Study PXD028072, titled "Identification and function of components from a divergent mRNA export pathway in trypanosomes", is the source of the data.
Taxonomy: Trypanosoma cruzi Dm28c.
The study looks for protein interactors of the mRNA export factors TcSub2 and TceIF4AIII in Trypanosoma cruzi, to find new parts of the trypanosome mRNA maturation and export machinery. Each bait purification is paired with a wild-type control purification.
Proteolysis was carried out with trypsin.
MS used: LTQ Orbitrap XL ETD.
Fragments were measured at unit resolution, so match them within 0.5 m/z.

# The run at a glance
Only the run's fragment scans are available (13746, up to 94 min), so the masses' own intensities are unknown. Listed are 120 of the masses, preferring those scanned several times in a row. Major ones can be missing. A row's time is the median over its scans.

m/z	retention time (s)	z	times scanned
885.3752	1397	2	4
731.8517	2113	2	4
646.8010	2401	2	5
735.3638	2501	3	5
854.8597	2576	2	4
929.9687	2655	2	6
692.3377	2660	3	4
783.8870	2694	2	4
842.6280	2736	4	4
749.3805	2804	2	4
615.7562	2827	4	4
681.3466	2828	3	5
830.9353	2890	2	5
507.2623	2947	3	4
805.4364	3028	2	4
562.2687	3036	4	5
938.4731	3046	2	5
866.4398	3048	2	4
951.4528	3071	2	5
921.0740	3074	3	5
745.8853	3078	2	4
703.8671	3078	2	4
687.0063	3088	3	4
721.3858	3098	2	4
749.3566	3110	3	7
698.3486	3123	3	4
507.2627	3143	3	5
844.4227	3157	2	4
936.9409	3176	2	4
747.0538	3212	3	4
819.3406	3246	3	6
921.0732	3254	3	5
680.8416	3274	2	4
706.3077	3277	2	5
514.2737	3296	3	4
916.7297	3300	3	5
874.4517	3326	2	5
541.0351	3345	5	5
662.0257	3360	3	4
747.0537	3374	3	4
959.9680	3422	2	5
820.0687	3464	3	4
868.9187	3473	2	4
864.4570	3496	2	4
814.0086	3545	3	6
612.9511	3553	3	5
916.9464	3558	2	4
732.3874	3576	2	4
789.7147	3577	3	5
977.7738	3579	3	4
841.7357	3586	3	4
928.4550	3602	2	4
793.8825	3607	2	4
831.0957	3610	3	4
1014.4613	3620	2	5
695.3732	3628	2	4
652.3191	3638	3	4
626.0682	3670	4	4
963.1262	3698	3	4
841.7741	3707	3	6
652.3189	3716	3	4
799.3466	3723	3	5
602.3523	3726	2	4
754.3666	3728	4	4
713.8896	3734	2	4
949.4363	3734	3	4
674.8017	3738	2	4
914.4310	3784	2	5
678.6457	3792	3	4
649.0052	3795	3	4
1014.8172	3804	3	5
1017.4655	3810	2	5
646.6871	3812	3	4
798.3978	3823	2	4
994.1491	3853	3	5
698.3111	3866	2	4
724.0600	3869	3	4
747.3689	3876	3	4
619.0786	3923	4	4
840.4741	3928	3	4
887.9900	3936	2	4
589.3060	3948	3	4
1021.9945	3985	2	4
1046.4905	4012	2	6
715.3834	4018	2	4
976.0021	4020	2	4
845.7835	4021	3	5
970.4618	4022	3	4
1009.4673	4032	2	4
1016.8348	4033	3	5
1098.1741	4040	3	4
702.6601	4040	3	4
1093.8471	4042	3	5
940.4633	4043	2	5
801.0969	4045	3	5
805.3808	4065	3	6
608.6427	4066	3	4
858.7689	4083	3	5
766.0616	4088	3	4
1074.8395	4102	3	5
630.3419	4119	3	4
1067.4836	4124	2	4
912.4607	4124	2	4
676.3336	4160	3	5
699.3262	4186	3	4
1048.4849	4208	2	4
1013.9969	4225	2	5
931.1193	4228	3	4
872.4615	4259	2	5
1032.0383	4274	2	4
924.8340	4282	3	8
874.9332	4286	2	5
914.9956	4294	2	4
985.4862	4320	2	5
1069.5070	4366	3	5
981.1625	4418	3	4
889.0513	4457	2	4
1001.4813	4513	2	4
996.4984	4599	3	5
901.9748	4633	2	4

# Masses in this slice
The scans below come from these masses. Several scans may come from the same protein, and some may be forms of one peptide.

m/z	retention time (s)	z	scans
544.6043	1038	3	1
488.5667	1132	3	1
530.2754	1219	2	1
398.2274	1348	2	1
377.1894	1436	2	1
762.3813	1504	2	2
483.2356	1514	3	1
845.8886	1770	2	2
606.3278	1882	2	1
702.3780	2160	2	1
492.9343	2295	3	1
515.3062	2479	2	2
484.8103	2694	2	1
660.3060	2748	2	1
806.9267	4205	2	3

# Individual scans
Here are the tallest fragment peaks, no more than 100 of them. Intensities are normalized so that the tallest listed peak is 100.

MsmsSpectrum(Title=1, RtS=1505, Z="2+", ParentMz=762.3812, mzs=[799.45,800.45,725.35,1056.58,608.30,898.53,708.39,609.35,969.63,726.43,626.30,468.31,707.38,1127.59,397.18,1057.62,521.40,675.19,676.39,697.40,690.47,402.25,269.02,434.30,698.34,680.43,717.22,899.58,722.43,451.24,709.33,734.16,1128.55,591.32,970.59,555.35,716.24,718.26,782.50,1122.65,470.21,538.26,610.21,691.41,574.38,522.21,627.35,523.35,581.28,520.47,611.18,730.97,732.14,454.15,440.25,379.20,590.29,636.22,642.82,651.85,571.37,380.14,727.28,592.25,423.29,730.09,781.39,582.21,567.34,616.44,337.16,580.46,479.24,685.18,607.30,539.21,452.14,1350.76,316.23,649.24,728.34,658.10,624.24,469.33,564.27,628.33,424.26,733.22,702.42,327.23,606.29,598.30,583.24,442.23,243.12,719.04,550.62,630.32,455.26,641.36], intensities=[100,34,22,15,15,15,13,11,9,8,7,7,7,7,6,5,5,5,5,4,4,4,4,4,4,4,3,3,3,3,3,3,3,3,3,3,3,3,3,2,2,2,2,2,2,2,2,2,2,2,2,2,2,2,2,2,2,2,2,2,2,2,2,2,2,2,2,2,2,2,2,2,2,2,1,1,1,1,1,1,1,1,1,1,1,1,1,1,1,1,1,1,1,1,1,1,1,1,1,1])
Interpretation: PGNQASAVPQGDVQR [firm]
From: Putative retrotransposon hot spot (RHS) protein (C4B63_164g21, A0A2V2UMT8)
Interpreted peaks: 402.25 is y3+, 574.38 is y5+, 799.45 is y7+, 898.53 is y8+, 969.63 is y9+, 1056.58 is y10+, 1127.59 is y11+, 269.02 is b3+, 397.18 is b4+, 468.31 is b5+, 555.35 is b6+, 626.30 is b7+, 725.35 is b8+, 1122.65 is b12+, 451.24 is b5-NH3+, 538.26 is b6-NH3+, 608.30 is b7-H2O+, 707.38 is b8-H2O+, 708.39 is b8-NH3+, 697.40 is a8+, 469.33 is b5+ isotope, 627.35 is b7+ isotope, 709.33 is b8-NH3+ isotope, 726.43 is b8+ isotope, 800.45 is y7+ isotope, 899.58 is y8+ isotope, 970.59 is y9+ isotope, 1057.62 is y10+ isotope, 1128.55 is y11+ isotope

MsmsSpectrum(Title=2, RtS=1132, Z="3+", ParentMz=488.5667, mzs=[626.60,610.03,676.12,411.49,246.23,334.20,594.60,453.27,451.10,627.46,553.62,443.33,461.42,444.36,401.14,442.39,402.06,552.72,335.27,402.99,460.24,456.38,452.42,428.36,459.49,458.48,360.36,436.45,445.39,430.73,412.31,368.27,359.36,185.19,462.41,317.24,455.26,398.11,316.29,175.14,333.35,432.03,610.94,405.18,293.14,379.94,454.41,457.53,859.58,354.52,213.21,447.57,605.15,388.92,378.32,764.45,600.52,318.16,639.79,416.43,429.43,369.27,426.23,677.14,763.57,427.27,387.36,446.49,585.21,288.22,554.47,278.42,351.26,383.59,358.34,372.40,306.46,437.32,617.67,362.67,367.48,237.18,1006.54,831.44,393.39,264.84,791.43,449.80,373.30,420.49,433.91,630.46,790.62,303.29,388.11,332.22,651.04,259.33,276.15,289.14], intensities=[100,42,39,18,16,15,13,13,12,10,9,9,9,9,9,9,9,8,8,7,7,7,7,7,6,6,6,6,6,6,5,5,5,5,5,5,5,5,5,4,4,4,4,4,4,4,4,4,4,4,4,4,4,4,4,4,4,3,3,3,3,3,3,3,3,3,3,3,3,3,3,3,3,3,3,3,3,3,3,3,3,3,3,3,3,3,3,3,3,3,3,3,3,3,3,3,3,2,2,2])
Interpretation: IVM[+15.9949]NC[+57.0215]PEKDDVK [good]
From: Retrotransposon hot spot (RHS) protein (TCDM_02054, V5BNA2)
Interpreted peaks: 246.23 is y2+, 626.60 is y10++, 676.12 is y11++, 451.10 is y11+++, 213.21 is b2+, 610.03 is b10++, 552.72 is y9++ or b9++

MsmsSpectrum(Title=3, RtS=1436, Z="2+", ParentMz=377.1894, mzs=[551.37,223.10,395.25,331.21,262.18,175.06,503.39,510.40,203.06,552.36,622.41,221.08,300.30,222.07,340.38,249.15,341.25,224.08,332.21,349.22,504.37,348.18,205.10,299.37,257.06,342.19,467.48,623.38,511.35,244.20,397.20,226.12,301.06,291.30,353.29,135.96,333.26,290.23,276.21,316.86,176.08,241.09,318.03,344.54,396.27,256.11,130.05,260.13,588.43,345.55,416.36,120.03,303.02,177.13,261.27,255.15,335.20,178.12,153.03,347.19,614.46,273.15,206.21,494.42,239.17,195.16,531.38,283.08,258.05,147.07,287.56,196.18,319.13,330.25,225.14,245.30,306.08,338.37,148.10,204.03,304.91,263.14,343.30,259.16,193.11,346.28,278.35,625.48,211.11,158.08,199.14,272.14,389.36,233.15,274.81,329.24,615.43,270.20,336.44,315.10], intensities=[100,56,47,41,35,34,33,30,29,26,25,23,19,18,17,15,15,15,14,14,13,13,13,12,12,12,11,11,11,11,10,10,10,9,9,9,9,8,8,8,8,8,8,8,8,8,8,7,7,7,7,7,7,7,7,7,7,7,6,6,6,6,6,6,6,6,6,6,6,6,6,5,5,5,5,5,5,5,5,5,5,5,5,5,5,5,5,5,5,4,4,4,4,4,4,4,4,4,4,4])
Interpretation: MAGVGYR [firm]
From: DoxX (TCDM_14276, V5BQ15)
Interpreted peaks: 395.25 is y3+, 551.37 is y5+, 276.21 is y5++, 622.41 is y6+, 203.06 is b2+, 260.13 is b3+, 175.06 is y1+ or a2+, 396.27 is y3+ isotope, 552.36 is y5+ isotope, 623.38 is y6+ isotope

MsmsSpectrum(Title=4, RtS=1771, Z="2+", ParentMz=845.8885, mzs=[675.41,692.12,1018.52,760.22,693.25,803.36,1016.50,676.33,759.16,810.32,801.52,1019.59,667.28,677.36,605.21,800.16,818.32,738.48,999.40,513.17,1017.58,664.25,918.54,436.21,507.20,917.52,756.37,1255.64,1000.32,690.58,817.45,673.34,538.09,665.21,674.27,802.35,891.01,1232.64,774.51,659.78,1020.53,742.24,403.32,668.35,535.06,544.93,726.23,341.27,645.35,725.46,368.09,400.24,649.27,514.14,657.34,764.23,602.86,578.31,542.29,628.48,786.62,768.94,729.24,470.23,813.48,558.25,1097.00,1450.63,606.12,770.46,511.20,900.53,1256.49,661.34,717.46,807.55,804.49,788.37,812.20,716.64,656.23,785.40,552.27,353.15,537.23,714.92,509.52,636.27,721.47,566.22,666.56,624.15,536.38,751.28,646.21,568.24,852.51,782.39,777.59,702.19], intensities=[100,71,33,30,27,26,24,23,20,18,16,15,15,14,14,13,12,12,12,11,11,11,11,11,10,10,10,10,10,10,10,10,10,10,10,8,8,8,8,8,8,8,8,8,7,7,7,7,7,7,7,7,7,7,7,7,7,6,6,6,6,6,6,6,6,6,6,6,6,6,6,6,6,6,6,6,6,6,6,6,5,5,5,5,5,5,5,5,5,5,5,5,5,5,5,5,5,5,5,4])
Interpretation: LESEDVTNQPAATC[+57.0215]R [firm]
From: Retrotransposon hot spot (RHS) protein (TCDM_02054, V5BNA2)
Interpreted peaks: 436.21 is y3+, 507.20 is y4+, 578.31 is y5+, 675.41 is y6+, 803.36 is y7+, 917.52 is y8+, 1018.52 is y9+, 1232.64 is y11+, 673.34 is b6+, 774.51 is b7+, 1016.50 is b9+, 1255.64 is b12+, 657.34 is y6-H2O+, 785.40 is y7-H2O+, 756.37 is b7-H2O+, 999.40 is b9-NH3+, 645.35 is a6+, 676.33 is y6+ isotope, 804.49 is y7+ isotope, 1017.58 is b9+ isotope, 1019.59 is y9+ isotope, 1256.49 is b12+ isotope

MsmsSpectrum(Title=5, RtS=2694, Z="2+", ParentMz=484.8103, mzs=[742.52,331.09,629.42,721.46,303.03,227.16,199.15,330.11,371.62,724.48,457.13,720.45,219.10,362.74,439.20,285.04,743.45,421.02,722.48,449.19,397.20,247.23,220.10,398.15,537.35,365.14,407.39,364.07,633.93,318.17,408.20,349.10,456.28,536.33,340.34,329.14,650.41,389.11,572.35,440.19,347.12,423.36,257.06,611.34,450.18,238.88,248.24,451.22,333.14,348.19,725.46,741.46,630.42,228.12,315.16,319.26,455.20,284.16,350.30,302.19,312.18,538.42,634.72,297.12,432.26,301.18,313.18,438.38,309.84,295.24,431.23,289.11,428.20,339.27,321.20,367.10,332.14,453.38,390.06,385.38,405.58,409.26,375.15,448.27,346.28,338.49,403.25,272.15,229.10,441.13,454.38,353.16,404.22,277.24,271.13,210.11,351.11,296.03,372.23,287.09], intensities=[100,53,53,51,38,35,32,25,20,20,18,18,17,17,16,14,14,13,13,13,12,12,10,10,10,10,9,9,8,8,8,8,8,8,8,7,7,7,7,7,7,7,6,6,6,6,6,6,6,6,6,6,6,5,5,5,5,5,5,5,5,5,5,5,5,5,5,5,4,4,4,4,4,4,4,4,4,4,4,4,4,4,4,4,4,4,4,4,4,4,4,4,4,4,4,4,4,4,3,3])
Interpretation: LLIGTPGIGK [fair] or ILIGTPGIGK [speculative]
I/L variants: identical fragment masses.
From: Retrotransposon hot spot (RHS) protein (TCDM_02054, V5BNA2)
Interpreted peaks under the best match: 572.35 is y6+, 629.42 is y7+, 742.52 is y8+, 227.16 is b2+, 340.34 is b3+, 397.20 is b4+, 724.48 is y8-H2O+, 199.15 is a2+, 630.42 is y7+ isotope, 743.45 is y8+ isotope

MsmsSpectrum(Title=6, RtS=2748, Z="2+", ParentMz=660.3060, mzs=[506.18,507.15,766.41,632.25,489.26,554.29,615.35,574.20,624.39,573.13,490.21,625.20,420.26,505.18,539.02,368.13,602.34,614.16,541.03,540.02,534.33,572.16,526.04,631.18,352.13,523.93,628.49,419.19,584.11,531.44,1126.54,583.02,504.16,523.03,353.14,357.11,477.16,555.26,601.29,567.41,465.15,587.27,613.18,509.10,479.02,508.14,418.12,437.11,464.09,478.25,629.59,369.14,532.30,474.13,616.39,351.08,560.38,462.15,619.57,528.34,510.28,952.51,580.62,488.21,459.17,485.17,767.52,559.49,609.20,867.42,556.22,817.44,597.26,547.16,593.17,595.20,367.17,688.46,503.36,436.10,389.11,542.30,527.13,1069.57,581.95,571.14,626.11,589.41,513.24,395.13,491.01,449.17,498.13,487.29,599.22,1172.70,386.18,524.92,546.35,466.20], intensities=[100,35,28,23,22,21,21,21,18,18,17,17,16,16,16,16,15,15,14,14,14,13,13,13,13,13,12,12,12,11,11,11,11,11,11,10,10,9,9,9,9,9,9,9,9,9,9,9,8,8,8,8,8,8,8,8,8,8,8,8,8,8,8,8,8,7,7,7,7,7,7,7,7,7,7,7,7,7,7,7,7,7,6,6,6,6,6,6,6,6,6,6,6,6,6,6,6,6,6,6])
Interpretation: [-17.0265]-QQQWTMNSSVK [tentative]
From: Retrotransposon hot spot (RHS) protein (TCDM_02054, V5BNA2), if the peptide is right
Interpreted peaks: 420.26 is y4+, 534.33 is y5+, 766.41 is y7+, 952.51 is y8+, 541.03 is y9++, 368.13 is b3+, 554.29 is b4+, 351.08 is b3-NH3+, 555.26 is b4+ isotope, 767.52 is y7+ isotope

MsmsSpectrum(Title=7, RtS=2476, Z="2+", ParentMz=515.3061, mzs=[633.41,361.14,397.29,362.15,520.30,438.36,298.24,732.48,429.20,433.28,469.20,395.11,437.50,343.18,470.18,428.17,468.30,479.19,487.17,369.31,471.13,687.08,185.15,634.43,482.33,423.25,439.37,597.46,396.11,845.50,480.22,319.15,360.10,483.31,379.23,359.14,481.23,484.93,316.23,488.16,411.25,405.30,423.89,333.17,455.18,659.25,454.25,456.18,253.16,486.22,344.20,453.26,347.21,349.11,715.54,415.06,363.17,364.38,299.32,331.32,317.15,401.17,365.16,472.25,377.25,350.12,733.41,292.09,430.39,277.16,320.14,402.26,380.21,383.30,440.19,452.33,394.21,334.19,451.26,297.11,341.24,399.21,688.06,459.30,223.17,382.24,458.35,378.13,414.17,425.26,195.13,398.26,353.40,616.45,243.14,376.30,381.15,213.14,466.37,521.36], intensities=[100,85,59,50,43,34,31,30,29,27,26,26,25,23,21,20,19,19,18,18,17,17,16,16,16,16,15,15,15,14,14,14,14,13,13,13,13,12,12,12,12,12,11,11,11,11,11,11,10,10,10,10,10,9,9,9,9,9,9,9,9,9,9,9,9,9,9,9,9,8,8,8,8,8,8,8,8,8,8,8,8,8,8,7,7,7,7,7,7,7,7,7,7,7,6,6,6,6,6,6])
Interpretation: ALLVLSNSGR [firm]
From: Pyruvate kinase (TCDM_00417, V5C1M1)
Interpreted peaks: 319.15 is y3+, 433.28 is y4+, 520.30 is y5+, 633.41 is y6+, 732.48 is y7+, 845.50 is y8+, 185.15 is b2+, 298.24 is b3+, 397.29 is b4+, 597.46 is b6+, 379.23 is b4-H2O+, 369.31 is a4+, 398.26 is b4+ isotope, 521.36 is y5+ isotope, 634.43 is y6+ isotope, 733.41 is y7+ isotope

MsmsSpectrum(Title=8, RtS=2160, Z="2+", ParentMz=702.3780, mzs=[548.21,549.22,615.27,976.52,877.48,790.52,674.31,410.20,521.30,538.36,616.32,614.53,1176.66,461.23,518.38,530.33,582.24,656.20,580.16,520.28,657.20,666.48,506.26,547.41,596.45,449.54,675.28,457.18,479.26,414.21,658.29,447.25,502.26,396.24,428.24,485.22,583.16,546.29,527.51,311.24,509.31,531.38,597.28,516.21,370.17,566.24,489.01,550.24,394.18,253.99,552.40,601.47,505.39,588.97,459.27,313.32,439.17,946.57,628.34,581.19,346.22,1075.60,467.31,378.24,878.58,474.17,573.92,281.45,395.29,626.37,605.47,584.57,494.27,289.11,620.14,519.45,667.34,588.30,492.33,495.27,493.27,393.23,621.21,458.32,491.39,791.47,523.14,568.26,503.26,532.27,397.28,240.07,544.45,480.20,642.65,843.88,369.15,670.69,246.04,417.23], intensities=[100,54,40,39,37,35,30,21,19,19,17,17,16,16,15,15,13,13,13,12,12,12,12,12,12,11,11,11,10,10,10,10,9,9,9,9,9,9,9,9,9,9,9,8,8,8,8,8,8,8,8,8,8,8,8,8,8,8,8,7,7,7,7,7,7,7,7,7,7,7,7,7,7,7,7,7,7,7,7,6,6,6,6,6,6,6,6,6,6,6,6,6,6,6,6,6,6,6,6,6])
Interpretation: NITVVSPSGTSVSR [good]
From: Ribose-phosphate pyrophosphokinase (TCDM_04347, V5BQZ6)
Interpreted peaks: 790.52 is y8+, 877.48 is y9+, 976.52 is y10+, 489.01 is y10++, 1075.60 is y11+, 538.36 is y11++, 1176.66 is y12+, 428.24 is b4+, 527.51 is b5+, 614.53 is b6+, 588.30 is y6-H2O+, 311.24 is b3-H2O+, 410.20 is b4-H2O+, 509.31 is b5-H2O+, 596.45 is b6-H2O+, 791.47 is y8+ isotope, 878.58 is y9+ isotope

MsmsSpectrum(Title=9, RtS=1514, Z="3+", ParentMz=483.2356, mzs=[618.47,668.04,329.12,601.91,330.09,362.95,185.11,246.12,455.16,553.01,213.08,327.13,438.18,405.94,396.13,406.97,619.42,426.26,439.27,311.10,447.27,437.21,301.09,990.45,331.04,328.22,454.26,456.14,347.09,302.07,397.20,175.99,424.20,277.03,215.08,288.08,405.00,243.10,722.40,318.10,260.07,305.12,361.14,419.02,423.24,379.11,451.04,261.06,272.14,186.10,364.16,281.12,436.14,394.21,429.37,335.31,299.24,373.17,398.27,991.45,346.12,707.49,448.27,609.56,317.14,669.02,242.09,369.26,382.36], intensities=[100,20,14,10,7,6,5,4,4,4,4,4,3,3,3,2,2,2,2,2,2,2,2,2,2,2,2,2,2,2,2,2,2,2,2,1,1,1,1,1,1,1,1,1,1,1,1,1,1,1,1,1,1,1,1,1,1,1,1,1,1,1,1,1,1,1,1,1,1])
Compared with scan 2, the neutral mass is about 15.99 Da lighter. The peaks in common include scan 2's b2+ and y2+. Moved by the same mass, divided by the ion's charge: scan 2's b10++ to 601.91, y10++ to 618.47, y11++ to 668.04.
Interpretation: IVMNC[+57.0215]PEKDDVK [good]
From: Retrotransposon hot spot (RHS) protein (TCDM_02054, V5BNA2)
Interpreted peaks: 246.12 is y2+, 990.45 is y8+, 553.01 is y9++, 618.47 is y10++, 668.04 is y11++, 213.08 is b2+, 601.91 is b10++, 185.11 is a2+, 991.45 is y8+ isotope

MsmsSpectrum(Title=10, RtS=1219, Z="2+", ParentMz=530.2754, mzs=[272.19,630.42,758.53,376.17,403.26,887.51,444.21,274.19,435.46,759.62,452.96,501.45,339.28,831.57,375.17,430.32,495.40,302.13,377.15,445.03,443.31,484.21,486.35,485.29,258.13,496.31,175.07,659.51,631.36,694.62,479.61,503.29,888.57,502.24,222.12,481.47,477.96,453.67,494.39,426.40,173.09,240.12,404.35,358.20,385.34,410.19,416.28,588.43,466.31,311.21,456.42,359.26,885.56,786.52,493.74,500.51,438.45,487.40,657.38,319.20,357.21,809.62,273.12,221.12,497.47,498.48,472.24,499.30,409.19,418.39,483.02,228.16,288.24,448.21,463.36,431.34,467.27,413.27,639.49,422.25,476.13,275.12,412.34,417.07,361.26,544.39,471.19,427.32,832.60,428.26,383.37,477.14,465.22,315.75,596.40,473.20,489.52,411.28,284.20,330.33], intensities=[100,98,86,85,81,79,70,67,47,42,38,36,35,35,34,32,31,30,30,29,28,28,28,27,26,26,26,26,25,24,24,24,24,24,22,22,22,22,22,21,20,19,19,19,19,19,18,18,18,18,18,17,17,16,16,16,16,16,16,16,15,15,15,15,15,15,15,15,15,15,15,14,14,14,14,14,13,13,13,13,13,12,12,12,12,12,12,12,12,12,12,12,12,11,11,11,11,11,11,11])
Interpretation: TAEQVQEVR [good]
From: Pyruvate kinase (TCDM_00417, V5C1M1)
Interpreted peaks: 403.26 is y3+, 630.42 is y5+, 758.53 is y6+, 887.51 is y7+, 444.21 is y7++, 173.09 is b2+, 302.13 is b3+, 430.32 is b4+, 657.38 is b6+, 885.56 is b8+, 284.20 is b3-H2O+, 274.19 is y2+ or a3+, 404.35 is y3+ isotope, 631.36 is y5+ isotope, 759.62 is y6+ isotope, 888.57 is y7+ isotope

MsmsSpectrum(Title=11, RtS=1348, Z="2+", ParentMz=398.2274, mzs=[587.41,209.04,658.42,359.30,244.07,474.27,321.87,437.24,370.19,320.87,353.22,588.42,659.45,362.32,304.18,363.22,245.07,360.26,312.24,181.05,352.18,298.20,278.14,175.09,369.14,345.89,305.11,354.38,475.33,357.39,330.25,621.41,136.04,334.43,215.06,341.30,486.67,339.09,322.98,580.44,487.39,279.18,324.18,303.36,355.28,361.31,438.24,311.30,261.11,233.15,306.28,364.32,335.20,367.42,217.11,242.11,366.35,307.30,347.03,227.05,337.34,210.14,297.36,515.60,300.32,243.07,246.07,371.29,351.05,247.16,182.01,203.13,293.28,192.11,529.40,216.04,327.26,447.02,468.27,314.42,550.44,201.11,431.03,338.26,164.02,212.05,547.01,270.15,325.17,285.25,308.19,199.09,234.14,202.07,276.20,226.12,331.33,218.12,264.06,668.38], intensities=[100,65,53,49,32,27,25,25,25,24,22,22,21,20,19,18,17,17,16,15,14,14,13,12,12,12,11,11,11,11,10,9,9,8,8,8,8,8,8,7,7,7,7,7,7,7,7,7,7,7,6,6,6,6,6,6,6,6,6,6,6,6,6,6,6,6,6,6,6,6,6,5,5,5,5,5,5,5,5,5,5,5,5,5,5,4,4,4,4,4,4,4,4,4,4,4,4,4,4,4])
Interpretation: HALDLAR [firm]
From: dTDP-glucose 4,6-dehydratase (TCDM_01461, V5BU59)
Interpreted peaks: 175.09 is y1+, 359.30 is y3+, 474.27 is y4+, 587.41 is y5+, 658.42 is y6+, 209.04 is b2+, 437.24 is b4+, 621.41 is b6+, 304.18 is b3-H2O+, 181.05 is a2+, 360.26 is y3+ isotope, 438.24 is b4+ isotope, 475.33 is y4+ isotope, 588.42 is y5+ isotope, 659.45 is y6+ isotope

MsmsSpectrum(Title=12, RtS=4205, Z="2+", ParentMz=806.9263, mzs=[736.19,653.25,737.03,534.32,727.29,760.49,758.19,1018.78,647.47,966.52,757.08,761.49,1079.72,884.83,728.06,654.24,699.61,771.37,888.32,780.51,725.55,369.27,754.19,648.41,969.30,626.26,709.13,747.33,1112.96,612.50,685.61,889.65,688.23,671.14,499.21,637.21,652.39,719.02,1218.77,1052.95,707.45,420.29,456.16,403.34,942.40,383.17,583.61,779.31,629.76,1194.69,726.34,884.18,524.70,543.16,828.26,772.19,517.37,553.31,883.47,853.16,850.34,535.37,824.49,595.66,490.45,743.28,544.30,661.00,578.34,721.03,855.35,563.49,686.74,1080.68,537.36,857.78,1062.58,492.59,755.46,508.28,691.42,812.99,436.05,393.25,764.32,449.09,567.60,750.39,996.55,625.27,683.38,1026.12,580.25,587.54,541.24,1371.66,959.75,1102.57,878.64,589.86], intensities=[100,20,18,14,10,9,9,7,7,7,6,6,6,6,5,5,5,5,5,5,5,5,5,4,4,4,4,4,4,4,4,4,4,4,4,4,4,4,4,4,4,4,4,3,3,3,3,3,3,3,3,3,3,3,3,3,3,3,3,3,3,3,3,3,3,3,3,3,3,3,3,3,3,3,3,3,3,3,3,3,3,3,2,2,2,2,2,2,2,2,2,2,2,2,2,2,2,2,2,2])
Interpretation: unassigned

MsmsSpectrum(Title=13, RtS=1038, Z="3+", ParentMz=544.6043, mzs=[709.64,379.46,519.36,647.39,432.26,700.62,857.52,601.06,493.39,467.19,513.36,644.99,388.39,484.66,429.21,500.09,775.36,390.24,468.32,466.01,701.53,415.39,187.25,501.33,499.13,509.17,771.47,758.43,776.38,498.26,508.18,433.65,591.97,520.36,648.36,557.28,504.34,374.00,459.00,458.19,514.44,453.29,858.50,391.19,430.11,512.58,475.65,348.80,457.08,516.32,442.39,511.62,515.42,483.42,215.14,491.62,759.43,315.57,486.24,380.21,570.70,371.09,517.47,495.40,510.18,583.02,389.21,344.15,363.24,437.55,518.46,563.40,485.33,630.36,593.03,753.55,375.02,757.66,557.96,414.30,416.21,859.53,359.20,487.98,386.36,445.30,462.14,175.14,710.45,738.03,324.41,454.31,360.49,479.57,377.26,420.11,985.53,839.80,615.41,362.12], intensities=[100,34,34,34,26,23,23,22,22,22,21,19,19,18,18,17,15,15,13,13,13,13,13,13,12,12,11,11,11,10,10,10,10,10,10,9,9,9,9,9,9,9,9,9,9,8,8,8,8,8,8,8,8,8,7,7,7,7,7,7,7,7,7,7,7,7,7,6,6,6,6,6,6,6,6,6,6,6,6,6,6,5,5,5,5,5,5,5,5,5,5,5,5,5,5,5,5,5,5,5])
Interpretation: TLEKNDGVQQSGAER [firm]
From: Retrotransposon hot spot (RHS) protein (TCDM_02054, V5BNA2)
Interpreted peaks: 175.14 is y1+, 432.26 is y4+, 519.36 is y5+, 647.39 is y6+, 775.36 is y7+, 388.39 is y7++, 644.99 is y12++, 709.64 is y13++, 215.14 is b2+, 344.15 is b3+, 758.43 is b7+, 857.52 is b8+, 985.53 is b9+, 493.39 is b9++, 557.28 is b10++, 601.06 is b11++, 414.30 is y4-H2O+, 630.36 is y6-NH3+, 591.97 is b11-H2O++, 187.25 is a2+, 379.46 is b7++ or y7-H2O++, 520.36 is y5+ isotope, 648.36 is y6+ isotope, 858.50 is b8+ isotope

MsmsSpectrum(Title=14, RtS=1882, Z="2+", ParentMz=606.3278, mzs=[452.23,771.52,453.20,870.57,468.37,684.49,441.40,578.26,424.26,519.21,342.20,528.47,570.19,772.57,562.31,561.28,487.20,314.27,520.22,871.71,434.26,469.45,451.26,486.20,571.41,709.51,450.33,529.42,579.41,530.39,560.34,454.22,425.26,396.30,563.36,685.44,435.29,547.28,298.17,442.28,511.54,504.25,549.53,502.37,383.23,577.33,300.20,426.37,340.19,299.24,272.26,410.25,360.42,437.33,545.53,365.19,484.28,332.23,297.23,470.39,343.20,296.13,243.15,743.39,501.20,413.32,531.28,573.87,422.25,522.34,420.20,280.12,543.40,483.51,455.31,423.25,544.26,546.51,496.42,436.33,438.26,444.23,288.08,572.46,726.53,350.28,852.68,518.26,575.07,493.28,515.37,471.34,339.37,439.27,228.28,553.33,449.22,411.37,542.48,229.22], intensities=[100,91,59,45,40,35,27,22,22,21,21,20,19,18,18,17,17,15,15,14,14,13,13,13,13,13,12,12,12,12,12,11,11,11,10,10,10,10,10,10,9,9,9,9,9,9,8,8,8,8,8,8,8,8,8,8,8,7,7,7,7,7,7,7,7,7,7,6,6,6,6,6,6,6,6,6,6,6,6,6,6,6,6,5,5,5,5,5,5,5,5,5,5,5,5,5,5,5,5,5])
Interpretation: GANVVSPNIGQR [firm]
From: Quinone oxidoreductase (TCDM_00376, V5BXF0)
Interpreted peaks: 360.42 is y3+, 684.49 is y6+, 771.52 is y7+, 870.57 is y8+, 243.15 is b3+, 342.20 is b4+, 441.40 is b5+, 528.47 is b6+, 424.26 is b5-NH3+, 314.27 is a4+, 413.32 is a5+, 442.28 is b5+ isotope, 685.44 is y6+ isotope, 772.57 is y7+ isotope, 871.71 is y8+ isotope

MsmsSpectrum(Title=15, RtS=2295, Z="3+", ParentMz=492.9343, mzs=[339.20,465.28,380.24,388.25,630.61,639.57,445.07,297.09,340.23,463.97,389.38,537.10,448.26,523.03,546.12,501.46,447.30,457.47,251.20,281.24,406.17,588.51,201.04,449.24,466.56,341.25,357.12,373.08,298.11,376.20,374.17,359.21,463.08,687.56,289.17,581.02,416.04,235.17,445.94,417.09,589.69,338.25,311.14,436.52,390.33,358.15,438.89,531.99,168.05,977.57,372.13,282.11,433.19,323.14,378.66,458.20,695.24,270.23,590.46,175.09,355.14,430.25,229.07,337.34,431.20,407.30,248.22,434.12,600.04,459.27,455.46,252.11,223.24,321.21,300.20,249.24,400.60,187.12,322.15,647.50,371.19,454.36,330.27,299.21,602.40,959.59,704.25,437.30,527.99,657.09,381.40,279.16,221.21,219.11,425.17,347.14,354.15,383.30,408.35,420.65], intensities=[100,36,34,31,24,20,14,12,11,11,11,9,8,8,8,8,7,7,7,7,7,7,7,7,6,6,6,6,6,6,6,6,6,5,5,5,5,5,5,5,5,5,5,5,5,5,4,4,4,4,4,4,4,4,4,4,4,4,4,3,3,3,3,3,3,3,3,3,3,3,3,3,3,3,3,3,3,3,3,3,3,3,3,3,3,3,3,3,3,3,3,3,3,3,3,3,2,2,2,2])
Interpretation: no reliable match

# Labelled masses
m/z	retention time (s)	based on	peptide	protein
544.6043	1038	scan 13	TLEKNDGVQQSGAER	Retrotransposon hot spot (RHS) protein (V5BNA2)
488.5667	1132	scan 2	IVM[+15.9949]NC[+57.0215]PEKDDVK	Retrotransposon hot spot (RHS) protein (V5BNA2)
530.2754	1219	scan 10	TAEQVQEVR	Pyruvate kinase (V5C1M1)
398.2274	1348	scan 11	HALDLAR	dTDP-glucose 4,6-dehydratase (V5BU59)
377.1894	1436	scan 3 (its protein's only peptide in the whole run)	MAGVGYR	DoxX (V5BQ15) (rests on one peptide)
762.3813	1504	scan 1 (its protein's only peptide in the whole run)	PGNQASAVPQGDVQR	Putative retrotransposon hot spot (RHS) protein (A0A2V2UMT8) (rests on one peptide)
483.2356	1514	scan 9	IVMNC[+57.0215]PEKDDVK	Retrotransposon hot spot (RHS) protein (V5BNA2)
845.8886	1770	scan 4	LESEDVTNQPAATC[+57.0215]R	Retrotransposon hot spot (RHS) protein (V5BNA2)
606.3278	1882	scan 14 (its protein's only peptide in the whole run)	GANVVSPNIGQR	Quinone oxidoreductase (V5BXF0) (rests on one peptide)
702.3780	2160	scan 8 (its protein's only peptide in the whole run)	NITVVSPSGTSVSR	Ribose-phosphate pyrophosphokinase (V5BQZ6) (rests on one peptide)
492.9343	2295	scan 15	unassigned	-
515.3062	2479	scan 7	ALLVLSNSGR	Pyruvate kinase (V5C1M1)
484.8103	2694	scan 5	LLIGTPGIGK (I or L uncertain)	Retrotransposon hot spot (RHS) protein (V5BNA2)
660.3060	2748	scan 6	[-17.0265]-QQQWTMNSSVK (only a guess)	Retrotransposon hot spot (RHS) protein (V5BNA2), if the peptide is right
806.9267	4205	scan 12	unassigned	-

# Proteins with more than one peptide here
- Scans 2, 4, 5, 9 and 13: 4 peptides of Retrotransposon hot spot (RHS) protein (TCDM_02054, V5BNA2). These scans cover residues 83-97, 281-295, 356-365 and 476-487 of its 830 residues. Scan 6 may belong here too.
- Scans 7 and 10: 2 peptides of Pyruvate kinase (TCDM_00417, V5C1M1). These scans cover residues 216-224 and 396-405 of its 499 residues.